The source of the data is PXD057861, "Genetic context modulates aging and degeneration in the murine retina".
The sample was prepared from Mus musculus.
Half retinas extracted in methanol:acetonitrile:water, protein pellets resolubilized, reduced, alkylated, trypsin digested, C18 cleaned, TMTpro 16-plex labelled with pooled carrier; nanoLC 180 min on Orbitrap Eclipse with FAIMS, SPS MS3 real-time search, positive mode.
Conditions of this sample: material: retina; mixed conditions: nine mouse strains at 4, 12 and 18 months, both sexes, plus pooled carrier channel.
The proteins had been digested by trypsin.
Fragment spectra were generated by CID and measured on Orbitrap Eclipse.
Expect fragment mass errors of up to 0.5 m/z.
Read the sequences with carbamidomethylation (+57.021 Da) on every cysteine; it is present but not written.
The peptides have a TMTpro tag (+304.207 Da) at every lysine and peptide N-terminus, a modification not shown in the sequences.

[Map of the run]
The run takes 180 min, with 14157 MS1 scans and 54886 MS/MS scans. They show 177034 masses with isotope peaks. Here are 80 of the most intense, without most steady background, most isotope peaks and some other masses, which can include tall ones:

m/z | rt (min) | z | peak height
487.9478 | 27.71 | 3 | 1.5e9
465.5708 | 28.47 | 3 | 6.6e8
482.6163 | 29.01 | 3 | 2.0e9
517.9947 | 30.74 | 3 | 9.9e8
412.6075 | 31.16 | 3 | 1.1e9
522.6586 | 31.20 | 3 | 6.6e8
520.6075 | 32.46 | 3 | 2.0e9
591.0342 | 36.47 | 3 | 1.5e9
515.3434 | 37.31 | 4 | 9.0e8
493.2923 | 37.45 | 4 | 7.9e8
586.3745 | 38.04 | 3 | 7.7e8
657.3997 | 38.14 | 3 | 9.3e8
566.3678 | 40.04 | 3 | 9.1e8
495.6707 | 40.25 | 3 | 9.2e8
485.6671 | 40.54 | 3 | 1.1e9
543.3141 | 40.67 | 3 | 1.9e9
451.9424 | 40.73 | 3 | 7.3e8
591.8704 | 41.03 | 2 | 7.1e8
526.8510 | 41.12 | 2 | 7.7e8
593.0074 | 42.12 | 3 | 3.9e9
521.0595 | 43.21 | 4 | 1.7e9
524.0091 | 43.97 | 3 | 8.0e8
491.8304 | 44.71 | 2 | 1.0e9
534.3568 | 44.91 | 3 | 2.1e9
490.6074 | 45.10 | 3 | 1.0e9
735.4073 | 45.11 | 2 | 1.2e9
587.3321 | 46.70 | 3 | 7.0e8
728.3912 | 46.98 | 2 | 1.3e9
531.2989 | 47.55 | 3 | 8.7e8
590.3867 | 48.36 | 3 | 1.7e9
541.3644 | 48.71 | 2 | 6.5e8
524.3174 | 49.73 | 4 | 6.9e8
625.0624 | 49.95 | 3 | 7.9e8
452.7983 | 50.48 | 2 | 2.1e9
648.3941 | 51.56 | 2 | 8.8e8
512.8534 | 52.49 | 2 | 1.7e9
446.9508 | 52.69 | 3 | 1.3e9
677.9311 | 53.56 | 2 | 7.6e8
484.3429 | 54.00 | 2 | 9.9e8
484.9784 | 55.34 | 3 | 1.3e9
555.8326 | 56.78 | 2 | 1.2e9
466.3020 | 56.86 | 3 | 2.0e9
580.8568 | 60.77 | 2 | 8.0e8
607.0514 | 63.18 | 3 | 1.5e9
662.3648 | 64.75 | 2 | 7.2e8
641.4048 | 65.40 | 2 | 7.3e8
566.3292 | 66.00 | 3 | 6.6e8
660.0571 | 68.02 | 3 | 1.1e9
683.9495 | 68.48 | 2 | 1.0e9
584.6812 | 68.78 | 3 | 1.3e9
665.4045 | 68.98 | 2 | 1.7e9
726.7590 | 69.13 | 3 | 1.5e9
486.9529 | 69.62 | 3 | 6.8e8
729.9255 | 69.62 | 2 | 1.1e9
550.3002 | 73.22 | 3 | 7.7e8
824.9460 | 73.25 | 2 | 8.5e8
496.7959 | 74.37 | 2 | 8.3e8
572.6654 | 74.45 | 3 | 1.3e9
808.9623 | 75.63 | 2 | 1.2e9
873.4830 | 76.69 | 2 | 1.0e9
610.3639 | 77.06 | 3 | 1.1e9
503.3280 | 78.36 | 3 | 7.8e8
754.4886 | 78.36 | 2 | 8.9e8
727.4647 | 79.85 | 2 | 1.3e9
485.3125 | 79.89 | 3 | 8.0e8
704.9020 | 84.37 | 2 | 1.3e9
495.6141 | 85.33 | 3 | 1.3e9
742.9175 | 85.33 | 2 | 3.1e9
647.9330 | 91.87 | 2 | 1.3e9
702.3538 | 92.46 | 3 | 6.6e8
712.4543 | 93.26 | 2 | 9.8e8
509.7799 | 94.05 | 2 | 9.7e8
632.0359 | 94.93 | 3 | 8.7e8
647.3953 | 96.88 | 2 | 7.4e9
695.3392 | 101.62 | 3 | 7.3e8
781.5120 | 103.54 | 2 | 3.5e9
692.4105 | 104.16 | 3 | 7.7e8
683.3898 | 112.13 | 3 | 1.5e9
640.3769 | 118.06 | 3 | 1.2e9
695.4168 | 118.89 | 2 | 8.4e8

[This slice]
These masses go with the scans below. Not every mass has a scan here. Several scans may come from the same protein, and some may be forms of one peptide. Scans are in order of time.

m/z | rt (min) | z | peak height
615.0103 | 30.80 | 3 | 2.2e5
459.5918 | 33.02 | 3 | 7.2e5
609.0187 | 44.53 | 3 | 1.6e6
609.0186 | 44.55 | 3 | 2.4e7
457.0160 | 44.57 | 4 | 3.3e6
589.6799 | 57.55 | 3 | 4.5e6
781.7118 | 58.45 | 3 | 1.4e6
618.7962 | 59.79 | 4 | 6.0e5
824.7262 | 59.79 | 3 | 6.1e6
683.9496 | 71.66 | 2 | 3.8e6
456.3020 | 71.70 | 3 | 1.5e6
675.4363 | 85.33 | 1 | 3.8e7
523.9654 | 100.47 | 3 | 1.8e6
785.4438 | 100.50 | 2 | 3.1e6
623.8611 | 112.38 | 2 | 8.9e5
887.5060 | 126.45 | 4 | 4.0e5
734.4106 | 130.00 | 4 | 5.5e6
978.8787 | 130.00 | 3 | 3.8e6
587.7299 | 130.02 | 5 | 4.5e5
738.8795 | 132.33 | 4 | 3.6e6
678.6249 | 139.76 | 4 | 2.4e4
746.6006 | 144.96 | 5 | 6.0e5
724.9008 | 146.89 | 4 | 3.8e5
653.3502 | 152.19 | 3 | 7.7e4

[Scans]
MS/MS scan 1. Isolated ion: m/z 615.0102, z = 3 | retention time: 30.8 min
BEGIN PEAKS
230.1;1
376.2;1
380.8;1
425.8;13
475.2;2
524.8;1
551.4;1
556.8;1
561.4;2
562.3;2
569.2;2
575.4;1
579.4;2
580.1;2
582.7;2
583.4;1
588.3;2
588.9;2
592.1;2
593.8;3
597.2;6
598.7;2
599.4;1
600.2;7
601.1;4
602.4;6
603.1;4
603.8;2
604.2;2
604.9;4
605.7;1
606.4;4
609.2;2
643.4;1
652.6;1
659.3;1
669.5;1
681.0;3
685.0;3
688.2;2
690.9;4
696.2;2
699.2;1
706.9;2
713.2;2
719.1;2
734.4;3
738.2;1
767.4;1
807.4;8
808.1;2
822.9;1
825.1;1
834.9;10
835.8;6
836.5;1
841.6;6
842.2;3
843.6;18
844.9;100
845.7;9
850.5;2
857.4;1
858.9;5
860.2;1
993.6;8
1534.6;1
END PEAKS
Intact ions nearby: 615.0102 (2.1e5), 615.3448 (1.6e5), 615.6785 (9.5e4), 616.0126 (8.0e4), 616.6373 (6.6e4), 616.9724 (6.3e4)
First choice: AVGSSTADKNER (99%)
Ion assignments: y4++ = 425.8, precursor-H2O+++ = 609.2, y10++ = 685.0, b9++ = 713.2, y11++ = 734.4, b6 = 807.4, b11++ = 834.9, b8 = 993.6

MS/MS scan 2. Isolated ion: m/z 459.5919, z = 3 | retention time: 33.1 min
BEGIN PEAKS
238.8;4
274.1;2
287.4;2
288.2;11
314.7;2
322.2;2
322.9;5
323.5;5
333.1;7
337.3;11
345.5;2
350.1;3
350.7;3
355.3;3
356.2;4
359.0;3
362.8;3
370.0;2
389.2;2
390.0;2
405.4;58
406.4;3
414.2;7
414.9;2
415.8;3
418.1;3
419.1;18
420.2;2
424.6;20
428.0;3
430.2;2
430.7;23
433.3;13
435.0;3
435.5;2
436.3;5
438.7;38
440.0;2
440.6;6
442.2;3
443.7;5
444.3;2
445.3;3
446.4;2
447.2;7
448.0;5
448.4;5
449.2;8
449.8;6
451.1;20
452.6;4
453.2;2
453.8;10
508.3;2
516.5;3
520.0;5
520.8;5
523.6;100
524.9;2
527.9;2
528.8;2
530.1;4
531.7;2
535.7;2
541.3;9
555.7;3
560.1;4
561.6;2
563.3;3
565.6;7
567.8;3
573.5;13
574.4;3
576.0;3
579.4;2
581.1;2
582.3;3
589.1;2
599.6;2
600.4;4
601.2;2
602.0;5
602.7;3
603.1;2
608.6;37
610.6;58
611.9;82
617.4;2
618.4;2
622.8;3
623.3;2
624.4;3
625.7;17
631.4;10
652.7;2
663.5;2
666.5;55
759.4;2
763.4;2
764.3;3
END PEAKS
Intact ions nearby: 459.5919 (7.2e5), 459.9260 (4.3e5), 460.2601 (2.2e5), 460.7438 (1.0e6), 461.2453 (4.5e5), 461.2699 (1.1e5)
First choice: no reliable match

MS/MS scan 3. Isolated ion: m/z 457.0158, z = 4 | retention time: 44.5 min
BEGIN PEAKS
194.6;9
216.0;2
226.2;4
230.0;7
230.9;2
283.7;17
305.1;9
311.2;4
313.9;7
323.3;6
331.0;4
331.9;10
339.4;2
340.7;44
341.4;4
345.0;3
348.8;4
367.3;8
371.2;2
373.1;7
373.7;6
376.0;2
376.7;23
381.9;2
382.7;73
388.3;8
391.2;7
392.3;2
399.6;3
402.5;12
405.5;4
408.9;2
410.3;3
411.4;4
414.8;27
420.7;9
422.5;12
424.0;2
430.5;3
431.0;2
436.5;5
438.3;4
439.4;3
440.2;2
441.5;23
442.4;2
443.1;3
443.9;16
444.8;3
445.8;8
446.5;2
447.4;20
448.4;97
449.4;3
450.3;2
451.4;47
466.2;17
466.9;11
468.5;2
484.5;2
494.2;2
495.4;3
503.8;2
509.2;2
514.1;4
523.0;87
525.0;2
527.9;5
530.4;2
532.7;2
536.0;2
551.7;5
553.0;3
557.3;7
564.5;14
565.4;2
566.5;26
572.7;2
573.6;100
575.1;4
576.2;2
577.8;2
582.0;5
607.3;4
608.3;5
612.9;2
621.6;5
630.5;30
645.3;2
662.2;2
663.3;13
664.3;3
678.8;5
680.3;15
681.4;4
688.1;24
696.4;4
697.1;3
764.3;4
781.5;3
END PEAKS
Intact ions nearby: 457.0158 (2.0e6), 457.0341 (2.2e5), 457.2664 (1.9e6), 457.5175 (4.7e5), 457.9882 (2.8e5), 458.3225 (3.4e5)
First choice: RQVDQLTNDK (99%)
Ion assignments: y2++ = 283.7, y3++ = 340.7, b4++ = 402.5, y1 = 451.4, b5++ = 466.2, b6++ = 523.0, b7-H2O++ = 564.5, y2 = 566.5, b7++ = 573.6, b8++ = 630.5, y3-NH3 = 663.3, y3-NH3 isotope = 664.3, y3 = 680.3, y3 isotope = 681.4, b9++ = 688.1, y4 = 781.5

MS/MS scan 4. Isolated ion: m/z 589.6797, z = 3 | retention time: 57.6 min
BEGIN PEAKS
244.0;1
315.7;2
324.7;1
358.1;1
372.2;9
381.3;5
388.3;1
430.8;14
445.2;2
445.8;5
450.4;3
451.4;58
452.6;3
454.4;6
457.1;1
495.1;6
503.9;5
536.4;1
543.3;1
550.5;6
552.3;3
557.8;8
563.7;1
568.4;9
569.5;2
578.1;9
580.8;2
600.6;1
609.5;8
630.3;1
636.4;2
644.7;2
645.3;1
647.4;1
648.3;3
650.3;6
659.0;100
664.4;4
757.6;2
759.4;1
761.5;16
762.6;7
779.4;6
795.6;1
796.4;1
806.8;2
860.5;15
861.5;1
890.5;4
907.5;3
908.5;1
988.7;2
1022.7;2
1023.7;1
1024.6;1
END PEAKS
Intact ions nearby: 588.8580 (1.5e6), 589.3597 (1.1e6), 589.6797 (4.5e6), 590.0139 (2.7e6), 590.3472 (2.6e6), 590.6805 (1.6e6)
First choice: NQTLVQDNVK (99%)
Ion assignments: b5++ = 430.8, y1 = 451.4, y1 isotope = 452.6, y5++ = 454.4, y6++ = 503.9, y2 = 550.5, b8++ = 609.5, b3 = 648.3, b9++ = 659.0, y3 = 664.4, b4 = 761.5, b4 isotope = 762.6, y4 = 779.4, b5 = 860.5, b5 isotope = 861.5, y5-NH3 = 890.5, y5 = 907.5, y5 isotope = 908.5, b6 = 988.7

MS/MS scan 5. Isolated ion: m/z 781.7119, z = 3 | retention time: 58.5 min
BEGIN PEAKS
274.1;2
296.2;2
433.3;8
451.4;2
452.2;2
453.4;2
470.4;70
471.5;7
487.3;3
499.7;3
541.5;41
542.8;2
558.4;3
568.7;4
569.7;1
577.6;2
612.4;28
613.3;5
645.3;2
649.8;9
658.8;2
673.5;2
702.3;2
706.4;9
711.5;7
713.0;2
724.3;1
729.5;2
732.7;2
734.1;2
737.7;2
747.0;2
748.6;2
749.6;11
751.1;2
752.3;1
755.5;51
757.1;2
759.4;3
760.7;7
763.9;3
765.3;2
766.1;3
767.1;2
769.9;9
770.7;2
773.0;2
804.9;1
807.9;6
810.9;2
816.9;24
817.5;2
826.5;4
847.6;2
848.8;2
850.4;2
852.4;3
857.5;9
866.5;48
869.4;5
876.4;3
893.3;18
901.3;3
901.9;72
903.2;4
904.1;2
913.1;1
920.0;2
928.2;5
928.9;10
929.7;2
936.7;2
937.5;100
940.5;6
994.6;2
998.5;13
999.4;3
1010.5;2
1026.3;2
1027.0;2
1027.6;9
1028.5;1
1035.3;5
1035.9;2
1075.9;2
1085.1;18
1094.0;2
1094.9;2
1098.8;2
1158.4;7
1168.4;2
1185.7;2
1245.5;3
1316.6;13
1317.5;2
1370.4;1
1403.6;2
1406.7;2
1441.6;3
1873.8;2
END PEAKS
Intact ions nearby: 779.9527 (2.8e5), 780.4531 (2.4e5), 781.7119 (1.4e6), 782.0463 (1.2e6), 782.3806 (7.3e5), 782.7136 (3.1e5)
First choice: QSGEYECSASNDVAAPVVR (99%)
Ion assignments: y2 = 274.1, b1 = 433.3, y4 = 470.4, y4 isotope = 471.5, y5 = 541.5, y6 = 612.4, y6 isotope = 613.3, b9-H2O++ = 649.8, b9++ = 658.8, b10++ = 702.3, b4 = 706.4, y7 = 711.5, b11++ = 759.4, b12-H2O++ = 807.9, b12++ = 816.9, y8 = 826.5, b5-NH3 = 852.4, b13-H2O++ = 857.5, b13++ = 866.5, b5 = 869.4, b14-H2O++ = 893.3, b14++ = 901.9, b15-H2O++ or b15-NH3++ = 928.9, b15++ = 937.5, y9 = 940.5, b6 = 998.5, b6 isotope = 999.4, y10-NH3 = 1010.5, y10 = 1027.6, y10 isotope = 1028.5, b18++ = 1085.1, b7 = 1158.4, y12 = 1185.7, b8 = 1245.5, b9 = 1316.6, b9 isotope = 1317.5

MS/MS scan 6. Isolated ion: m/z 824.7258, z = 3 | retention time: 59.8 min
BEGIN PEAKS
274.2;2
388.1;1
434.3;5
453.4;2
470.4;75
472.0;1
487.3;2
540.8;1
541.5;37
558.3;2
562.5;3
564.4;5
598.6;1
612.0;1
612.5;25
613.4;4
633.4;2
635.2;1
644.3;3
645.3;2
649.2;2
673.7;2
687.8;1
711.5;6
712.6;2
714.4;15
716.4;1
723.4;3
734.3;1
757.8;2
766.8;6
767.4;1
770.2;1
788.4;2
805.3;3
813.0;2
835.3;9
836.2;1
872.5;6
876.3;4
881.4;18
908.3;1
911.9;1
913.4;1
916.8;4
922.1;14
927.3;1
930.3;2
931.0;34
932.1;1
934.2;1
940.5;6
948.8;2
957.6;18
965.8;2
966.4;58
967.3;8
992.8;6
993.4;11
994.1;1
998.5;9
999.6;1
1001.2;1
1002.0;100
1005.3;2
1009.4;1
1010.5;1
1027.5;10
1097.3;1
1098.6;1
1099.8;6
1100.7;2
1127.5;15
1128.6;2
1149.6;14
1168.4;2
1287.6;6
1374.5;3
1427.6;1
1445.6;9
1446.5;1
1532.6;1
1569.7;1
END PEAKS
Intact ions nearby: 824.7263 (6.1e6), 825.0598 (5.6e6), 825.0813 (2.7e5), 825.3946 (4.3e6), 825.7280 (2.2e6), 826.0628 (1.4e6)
Relative to scan 5, the neutral mass is about 129.04 Da heavier. The peaks in common include that scan's y4, y5, y6, y7, y9 and y10. Moved by the same mass: scan 5's b1 to 562.5 (b2 here), b4 to 835.3 (b5 here), b5 to 998.5 (b6 here), b6 to 1127.5 (b7 here), b7 to 1287.6 (b8 here).
First choice: EQSGEYECSASNDVAAPVVR (99%)
Ion assignments: b1 = 434.3, y4 = 470.4, y5 = 541.5, b2 = 562.5, b7++ = 564.4, y6 = 612.5, y6 isotope = 613.4, b8++ = 644.3, y7 = 711.5, y7 isotope = 712.6, b10-H2O++ = 714.4, b10++ = 723.4, b11-H2O++ = 757.8, b11++ = 766.8, b5 = 835.3, b5 isotope = 836.2, b13-H2O++ = 872.5, b13++ = 881.4, b14-H2O++ = 922.1, b14++ = 931.0, y9 = 940.5, b15-H2O++ = 957.6, b15++ = 966.4, b16-H2O++ or b16-NH3++ = 993.4, b6 = 998.5, b6 isotope = 999.6, b16++ = 1002.0, y10 = 1027.5, b7 = 1127.5, b7 isotope = 1128.6, b19++ = 1149.6, b8 = 1287.6, b9 = 1374.5, b10 = 1445.6, b10 isotope = 1446.5

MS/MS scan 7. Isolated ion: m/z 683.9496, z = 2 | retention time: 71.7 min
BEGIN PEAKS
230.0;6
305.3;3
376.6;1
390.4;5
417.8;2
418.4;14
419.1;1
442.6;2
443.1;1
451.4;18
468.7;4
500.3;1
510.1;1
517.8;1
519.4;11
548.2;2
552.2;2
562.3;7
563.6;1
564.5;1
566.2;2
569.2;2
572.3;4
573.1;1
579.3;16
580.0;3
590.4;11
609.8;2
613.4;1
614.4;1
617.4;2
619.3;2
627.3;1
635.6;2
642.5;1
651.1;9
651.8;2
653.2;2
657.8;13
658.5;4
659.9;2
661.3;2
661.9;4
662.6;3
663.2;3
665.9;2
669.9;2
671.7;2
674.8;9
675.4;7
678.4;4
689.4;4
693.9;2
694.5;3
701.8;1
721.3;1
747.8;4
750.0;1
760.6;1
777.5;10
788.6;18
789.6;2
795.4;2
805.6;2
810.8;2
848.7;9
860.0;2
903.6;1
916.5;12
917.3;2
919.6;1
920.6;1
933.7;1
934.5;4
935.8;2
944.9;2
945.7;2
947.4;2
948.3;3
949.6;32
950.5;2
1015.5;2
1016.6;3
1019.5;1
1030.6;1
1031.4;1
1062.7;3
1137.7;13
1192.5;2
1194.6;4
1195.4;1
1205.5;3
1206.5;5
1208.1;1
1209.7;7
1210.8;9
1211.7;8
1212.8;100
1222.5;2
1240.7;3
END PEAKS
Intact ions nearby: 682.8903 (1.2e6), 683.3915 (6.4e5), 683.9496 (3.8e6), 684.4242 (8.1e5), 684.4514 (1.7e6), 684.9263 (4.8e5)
First choice: LTAVVQK (99%)
Ion assignments: a1 = 390.4, b1 = 418.4, y1 = 451.4, b2 = 519.4, b3-H2O = 572.3, b3-H2O isotope = 573.1, y2 = 579.3, b3 = 590.4, precursor-H2O++ = 674.8, y3 = 678.4, b4 = 689.4, y4 = 777.5, b5 = 788.6, b5 isotope = 789.6, y5 = 848.7, b6 = 916.5, b6 isotope = 917.3, y6 = 949.6, y6 isotope = 950.5

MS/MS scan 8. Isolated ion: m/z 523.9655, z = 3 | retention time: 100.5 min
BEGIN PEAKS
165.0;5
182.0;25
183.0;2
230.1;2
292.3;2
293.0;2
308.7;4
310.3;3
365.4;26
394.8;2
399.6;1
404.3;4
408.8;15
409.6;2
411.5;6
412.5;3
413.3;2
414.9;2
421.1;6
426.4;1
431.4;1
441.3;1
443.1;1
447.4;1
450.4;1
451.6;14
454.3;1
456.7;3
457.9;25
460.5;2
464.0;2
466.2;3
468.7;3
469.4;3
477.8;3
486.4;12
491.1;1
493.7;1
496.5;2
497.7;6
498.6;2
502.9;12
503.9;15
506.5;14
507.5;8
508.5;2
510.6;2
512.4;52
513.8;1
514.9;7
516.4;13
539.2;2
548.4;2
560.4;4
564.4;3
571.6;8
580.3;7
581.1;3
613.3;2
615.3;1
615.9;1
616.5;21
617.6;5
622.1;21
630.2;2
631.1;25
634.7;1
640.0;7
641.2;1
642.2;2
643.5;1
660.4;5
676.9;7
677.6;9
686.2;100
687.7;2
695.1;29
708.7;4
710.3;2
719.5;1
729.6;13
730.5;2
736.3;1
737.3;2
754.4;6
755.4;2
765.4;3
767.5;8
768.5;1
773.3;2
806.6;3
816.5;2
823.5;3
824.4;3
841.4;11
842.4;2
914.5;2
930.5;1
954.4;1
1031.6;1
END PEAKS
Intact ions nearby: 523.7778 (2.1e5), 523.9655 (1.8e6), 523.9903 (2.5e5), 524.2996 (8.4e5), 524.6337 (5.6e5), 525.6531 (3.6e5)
First choice: VVLLSNTQTQY (99%)
Ion assignments: y1 = 182.0, y2 = 310.3, b4++ = 365.4, b1 = 404.3, b5++ = 408.8, b7++ = 516.4, y4 = 539.2, b8++ = 580.3, b3 = 616.5, b3 isotope = 617.6, b9-H2O++ or y5-H2O = 622.1, b9++ = 631.1, b10-H2O++ = 686.2, b10++ = 695.1, b4 = 729.6, b4 isotope = 730.5, y6 = 754.4, y6 isotope = 755.4, y7 = 841.4, y7 isotope = 842.4

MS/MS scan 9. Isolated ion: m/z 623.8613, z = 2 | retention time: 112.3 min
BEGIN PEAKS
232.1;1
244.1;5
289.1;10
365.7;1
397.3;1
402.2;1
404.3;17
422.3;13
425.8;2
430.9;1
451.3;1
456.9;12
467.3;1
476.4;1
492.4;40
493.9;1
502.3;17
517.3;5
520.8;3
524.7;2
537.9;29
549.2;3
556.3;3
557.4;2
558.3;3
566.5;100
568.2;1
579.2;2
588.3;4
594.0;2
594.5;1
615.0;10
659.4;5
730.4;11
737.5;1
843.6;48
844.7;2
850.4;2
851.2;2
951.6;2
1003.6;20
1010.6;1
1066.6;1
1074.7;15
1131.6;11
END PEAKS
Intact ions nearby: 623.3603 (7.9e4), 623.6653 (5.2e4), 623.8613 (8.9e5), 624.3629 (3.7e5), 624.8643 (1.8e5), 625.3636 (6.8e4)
First choice: GLIAAICAGP (99%)
Ion assignments: y3 = 244.1, y4 = 404.3, y5 = 517.3, y6 = 588.3, precursor-H2O++ = 615.0, b4 = 659.4, b5 = 730.4, b6 = 843.6, b6 isotope = 844.7, b7 = 1003.6, b8 = 1074.7, b9 = 1131.6

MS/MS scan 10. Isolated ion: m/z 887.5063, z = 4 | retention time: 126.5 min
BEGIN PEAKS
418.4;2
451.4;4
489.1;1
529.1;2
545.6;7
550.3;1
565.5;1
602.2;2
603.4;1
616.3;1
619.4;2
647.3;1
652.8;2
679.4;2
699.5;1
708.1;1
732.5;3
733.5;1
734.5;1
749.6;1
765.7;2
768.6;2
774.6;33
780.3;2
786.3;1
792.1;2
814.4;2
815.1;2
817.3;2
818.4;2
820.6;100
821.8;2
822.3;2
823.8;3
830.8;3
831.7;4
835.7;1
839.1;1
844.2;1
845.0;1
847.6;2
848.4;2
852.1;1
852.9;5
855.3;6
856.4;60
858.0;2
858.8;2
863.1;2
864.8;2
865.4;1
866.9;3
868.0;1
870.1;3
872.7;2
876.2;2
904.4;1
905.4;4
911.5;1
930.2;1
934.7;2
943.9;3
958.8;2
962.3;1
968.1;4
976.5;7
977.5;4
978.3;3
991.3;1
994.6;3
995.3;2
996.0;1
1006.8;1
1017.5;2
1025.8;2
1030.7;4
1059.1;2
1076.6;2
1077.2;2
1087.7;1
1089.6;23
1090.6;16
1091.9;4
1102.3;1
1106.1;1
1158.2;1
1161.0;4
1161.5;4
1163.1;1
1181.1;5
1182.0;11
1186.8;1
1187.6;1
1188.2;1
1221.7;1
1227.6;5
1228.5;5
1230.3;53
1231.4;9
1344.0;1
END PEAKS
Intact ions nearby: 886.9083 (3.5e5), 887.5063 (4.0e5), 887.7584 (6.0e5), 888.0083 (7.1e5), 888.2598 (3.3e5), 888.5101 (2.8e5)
First choice: ISNIEDLPPLYTLNKPLLSGISNAEAR (99%)
Ion assignments: b4 = 732.5, b4 isotope = 733.5, y20+++ = 820.6, y15++ = 943.9, b6 = 976.5, b6 isotope = 977.5, y16++ = 994.6, b7 = 1089.6, b7 isotope = 1090.6, y19++ = 1181.1, y12 = 1227.6

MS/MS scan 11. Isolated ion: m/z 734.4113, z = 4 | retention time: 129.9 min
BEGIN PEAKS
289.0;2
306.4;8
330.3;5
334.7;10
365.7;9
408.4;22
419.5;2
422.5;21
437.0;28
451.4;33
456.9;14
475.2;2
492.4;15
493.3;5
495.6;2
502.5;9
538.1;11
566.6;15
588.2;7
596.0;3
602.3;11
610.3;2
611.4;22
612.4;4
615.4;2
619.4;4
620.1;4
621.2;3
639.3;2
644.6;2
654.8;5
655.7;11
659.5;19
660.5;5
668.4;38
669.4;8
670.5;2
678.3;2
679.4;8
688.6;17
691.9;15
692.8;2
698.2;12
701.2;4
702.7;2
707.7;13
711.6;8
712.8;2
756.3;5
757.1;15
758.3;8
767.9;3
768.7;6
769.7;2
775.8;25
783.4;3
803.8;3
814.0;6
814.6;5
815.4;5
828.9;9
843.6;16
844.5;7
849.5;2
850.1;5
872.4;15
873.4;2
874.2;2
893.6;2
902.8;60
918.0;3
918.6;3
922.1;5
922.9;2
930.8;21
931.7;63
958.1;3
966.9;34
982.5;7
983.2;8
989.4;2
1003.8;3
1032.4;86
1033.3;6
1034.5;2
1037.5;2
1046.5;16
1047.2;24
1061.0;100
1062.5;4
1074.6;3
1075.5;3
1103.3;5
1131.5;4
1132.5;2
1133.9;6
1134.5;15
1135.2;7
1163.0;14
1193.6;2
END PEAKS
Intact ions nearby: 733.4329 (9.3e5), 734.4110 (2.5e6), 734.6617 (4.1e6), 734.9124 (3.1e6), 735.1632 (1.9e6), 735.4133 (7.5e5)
Compared with scan 9, this peptide measures about 1687.91 Da heavier. Shared peaks include that scan's b4, b6 and b8.
First choice: GLIAAICAGPTALLAHEVGFGCK (99%)
Ion assignments: y3++ = 334.7, y4++ = 408.4, b6++ = 422.5, y5++ = 437.0, y1 = 451.4, b7++ = 502.5, y14+++ = 602.3, y2 = 611.4, y2 isotope = 612.4, b4 = 659.5, b4 isotope = 660.5, y3 = 668.4, y3 isotope = 669.4, b12-H2O++ = 691.9, y17+++ = 698.2, y11++ = 767.9, b14++ = 814.0, b6 = 843.6, b6 isotope = 844.5, y5 = 872.4, y5 isotope = 873.4, y14++ = 902.8, b16++ = 918.0, y15++ = 930.8, y16++ = 966.9, b17++ = 982.5, b18++ = 1032.4, y17++ = 1046.5, b19++ = 1061.0, b8 = 1074.6, b8 isotope = 1075.5, b20++ = 1134.5, b21++ = 1163.0

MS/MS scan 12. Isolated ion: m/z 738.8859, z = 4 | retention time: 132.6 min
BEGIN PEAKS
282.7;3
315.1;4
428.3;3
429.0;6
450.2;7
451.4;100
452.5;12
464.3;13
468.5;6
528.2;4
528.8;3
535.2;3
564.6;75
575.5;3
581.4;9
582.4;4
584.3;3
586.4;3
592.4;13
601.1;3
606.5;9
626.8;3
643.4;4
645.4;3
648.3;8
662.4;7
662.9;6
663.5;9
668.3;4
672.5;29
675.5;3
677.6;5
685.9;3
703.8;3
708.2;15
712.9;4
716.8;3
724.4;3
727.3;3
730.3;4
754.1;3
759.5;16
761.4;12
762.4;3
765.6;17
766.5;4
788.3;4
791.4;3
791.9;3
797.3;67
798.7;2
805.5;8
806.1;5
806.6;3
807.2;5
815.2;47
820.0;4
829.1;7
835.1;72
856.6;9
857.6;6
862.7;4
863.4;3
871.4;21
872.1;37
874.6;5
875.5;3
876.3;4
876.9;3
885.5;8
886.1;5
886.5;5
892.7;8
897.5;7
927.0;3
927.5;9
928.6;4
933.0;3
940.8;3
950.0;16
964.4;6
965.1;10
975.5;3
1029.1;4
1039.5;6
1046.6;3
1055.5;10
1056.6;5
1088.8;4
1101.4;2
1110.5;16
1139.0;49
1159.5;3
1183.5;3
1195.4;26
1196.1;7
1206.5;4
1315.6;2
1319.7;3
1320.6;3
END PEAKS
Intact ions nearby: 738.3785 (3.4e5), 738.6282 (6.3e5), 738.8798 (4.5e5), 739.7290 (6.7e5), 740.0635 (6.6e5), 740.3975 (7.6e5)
First choice: YLCDAQQCADVIWQYGLLK (99%)
Ion assignments: y1 = 451.4, y1 isotope = 452.5, b5++ = 464.3, b1 = 468.5, y2 = 564.6, b2 = 581.4, b2 isotope = 582.4, b7++ = 592.4, y7++ = 606.5, b8++ = 672.5, y3 = 677.6, b9++ = 708.2, y10-H2O++ or y10-NH3++ = 761.4, b10++ = 765.6, y11++ = 805.5, b11++ = 815.2, b4 = 856.6, b4 isotope = 857.6, b12++ = 871.4, y5 = 897.5, b5 = 927.5, b5 isotope = 928.6, y13++ = 950.0, b6 = 1055.5, b6 isotope = 1056.6, b15++ = 1110.5, b16++ = 1139.0, b17++ = 1195.4

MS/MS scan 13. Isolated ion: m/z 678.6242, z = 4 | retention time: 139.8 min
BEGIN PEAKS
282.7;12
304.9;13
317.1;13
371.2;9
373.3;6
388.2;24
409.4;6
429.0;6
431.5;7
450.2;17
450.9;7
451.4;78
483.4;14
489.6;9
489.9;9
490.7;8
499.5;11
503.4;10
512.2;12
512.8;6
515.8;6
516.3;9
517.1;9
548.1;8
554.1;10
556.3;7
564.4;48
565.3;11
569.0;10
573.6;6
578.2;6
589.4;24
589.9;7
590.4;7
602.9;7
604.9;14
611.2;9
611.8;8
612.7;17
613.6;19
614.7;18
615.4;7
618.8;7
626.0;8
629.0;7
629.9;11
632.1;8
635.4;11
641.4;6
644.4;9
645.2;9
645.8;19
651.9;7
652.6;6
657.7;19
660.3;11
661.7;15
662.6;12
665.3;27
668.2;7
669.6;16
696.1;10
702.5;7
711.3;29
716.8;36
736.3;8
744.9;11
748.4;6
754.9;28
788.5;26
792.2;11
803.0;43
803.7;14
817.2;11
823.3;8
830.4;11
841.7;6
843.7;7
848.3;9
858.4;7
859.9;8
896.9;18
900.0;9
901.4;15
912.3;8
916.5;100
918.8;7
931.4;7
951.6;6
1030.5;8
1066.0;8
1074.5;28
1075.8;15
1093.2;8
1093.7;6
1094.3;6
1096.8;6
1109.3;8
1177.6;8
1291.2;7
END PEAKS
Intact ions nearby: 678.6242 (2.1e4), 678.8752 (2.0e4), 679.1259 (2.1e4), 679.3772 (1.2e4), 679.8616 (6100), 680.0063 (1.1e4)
First choice: GVDVIIEM(ox)LANENLSNDLK (99%)
Ion assignments: y1 = 451.4, y2 = 564.4, y2 isotope = 565.3, b9++ = 645.8, y10++ = 711.3, b5 = 788.5, b12++ = 803.0, y12++ = 841.7, b13++ = 859.9, b6 = 901.4, b14++ = 916.5, b7 = 1030.5, b17++ = 1074.5, b8 = 1177.6

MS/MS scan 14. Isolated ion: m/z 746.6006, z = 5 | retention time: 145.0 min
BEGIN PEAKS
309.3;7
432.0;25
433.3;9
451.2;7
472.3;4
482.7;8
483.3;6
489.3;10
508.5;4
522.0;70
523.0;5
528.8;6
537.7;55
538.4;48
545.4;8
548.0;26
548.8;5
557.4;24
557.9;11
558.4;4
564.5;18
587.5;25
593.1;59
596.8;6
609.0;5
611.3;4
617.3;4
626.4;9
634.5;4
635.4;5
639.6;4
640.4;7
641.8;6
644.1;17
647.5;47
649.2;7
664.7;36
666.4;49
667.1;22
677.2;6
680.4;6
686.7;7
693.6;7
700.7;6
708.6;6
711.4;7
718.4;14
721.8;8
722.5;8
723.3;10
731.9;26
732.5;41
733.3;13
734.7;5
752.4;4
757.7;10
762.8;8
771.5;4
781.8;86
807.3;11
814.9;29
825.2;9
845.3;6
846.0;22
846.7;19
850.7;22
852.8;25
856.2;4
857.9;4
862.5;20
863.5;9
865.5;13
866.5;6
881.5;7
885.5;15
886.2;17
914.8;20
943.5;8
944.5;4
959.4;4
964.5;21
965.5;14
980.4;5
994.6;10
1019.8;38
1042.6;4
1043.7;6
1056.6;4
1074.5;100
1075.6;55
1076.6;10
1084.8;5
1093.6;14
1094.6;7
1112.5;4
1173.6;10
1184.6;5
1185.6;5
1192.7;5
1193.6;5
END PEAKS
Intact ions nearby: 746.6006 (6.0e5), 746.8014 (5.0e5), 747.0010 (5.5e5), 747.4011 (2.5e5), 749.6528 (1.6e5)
First choice: ALQDPNVAAFMVEPIQGEAGVIVPDPGYLTGVR selected as M+1 (99%)
Ion assignments: y8++ or y4 = 432.0, b2 = 489.3, b7++ = 522.0, y10++ = 537.7, y5 = 545.4, y11++ = 587.5, b9++ = 593.1, b3 = 617.3, b10++ = 666.4, b4 = 732.5, y15++ = 757.7, y17++ = 850.7, y8 = 862.5, y8 isotope = 863.5, y18++ = 914.8, b6 = 943.5, b6 isotope = 944.5, y9-H2O = 959.4, y20++ = 1019.8, b7 = 1042.6, y10 = 1074.5, y10 isotope = 1075.6, y11 = 1173.6, b9 = 1184.6

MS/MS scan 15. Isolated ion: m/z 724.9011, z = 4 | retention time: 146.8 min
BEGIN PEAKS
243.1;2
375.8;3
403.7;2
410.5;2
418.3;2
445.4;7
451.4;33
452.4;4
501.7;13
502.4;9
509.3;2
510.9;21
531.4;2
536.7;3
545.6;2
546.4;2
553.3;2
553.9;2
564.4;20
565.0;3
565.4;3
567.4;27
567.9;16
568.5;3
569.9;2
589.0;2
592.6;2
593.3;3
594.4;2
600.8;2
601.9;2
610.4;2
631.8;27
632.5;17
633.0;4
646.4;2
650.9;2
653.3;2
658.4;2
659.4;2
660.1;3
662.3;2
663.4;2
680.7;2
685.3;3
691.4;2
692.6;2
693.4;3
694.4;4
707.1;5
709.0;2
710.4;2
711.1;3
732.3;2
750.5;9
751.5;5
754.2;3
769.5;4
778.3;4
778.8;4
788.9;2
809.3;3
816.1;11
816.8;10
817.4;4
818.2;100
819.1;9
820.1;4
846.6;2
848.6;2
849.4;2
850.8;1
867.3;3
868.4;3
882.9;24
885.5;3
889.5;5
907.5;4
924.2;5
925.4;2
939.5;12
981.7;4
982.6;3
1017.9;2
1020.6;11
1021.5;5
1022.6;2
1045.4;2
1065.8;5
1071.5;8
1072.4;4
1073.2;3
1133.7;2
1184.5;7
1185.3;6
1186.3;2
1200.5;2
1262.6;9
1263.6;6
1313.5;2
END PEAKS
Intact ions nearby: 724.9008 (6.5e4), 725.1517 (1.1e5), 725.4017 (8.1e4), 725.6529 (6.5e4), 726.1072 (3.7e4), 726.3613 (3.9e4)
First choice: LLCESLLEPGCQLESLWIK (99%)
Ion assignments: y1 = 451.4, y1 isotope = 452.4, b6++ = 510.9, y2 = 564.4, b7++ = 567.4, b8++ = 631.8, a3 = 663.4, b10++ = 709.0, y3 = 750.5, y3 isotope = 751.5, y10++ = 769.5, y11++ = 818.2, y4-NH3 = 846.6, y12++ = 882.9, b5-H2O = 889.5, b5 = 907.5, y13++ = 939.5, b6 = 1020.6, b6 isotope = 1021.5, b7 = 1133.7, b8 = 1262.6, b8 isotope = 1263.6

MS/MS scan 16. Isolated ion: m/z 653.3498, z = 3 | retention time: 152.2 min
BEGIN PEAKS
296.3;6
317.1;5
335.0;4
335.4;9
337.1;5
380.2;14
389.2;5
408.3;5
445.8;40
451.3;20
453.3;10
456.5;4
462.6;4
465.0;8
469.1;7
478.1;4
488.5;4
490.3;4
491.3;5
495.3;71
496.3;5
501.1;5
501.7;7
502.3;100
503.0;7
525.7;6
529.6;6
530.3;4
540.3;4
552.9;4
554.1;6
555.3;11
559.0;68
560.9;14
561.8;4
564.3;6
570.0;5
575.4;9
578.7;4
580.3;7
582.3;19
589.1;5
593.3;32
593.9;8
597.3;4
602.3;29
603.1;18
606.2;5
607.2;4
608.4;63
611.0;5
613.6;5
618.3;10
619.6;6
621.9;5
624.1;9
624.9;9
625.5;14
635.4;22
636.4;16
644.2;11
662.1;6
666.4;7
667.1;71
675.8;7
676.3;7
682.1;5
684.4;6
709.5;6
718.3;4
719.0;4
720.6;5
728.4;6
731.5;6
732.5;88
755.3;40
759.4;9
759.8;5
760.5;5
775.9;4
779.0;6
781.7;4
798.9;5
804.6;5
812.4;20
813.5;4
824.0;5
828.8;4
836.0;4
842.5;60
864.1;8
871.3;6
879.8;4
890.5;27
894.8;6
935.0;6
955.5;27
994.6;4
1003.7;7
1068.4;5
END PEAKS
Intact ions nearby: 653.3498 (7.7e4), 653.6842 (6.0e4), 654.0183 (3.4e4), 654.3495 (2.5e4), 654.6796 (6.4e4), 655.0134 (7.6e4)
First choice: VNGALMLLSFLCCR (99%)
Ion assignments: b6++ = 445.8, y3 = 495.3, y3 isotope = 496.3, b7++ = 502.3, b8++ = 559.0, b3 = 575.4, b9++ = 602.3, y4 = 608.4, b10-H2O++ = 667.1, b11++ = 732.5, y5 = 755.3, b12++ = 812.4, y6 = 842.5, b6 = 890.5, y7 = 955.5, b7 = 1003.7

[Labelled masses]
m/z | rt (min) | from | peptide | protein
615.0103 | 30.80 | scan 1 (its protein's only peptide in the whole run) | AVGSSTADKNER | Sirt1 (rests on one peptide)
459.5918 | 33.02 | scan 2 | unknown | -
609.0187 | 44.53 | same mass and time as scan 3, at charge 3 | RQVDQLTNDK | Vim
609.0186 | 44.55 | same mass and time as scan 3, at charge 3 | RQVDQLTNDK | Vim
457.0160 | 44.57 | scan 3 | RQVDQLTNDK | Vim
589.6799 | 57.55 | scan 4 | NQTLVQDNVK | Aqp1
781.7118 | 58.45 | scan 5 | QSGEYECSASNDVAAPVVR | Ntm
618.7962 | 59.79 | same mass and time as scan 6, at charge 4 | EQSGEYECSASNDVAAPVVR | Ntm
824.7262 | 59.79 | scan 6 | EQSGEYECSASNDVAAPVVR | Ntm
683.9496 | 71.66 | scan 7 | LTAVVQK | Rps3
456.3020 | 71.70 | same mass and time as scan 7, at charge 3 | LTAVVQK | Rps3
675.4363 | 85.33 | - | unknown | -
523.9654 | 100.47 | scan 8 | VVLLSNTQTQY | Ntm
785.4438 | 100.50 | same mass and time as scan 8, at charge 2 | VVLLSNTQTQY | Ntm
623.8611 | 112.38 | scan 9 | GLIAAICAGP | Park7
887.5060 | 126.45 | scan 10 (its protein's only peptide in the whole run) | ISNIEDLPPLYTLNKPLLSGISNAEAR | Adarb1 (rests on one peptide)
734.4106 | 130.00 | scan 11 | GLIAAICAGPTALLAHEVGFGCK | Park7
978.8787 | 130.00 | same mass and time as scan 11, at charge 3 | GLIAAICAGPTALLAHEVGFGCK | Park7
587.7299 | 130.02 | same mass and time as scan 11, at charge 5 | GLIAAICAGPTALLAHEVGFGCK | Park7
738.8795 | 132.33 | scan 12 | YLCDAQQCADVIWQYGLLK | Lancl1
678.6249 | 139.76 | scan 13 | GVDVIIEM(ox)LANENLSNDLK | Cryz
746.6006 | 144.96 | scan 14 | ALQDPNVAAFMVEPIQGEAGVIVPDPGYLTGVR selected as M+1 | Oat
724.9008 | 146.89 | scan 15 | LLCESLLEPGCQLESLWIK | Rnh1
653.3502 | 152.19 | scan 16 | VNGALMLLSFLCCR | Tlcd3b

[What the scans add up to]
- Scans 5, 6 and 8: 3 peptides of Neurotrimin (Ntm, Q99PJ0). These scans cover residues 88-98 and 194-213 of its 344 residues.
- Scans 9 and 11: 2 peptides of Parkinson disease protein 7 homolog (Park7, Q99LX0). These scans cover residues 100-122 of its 189 residues.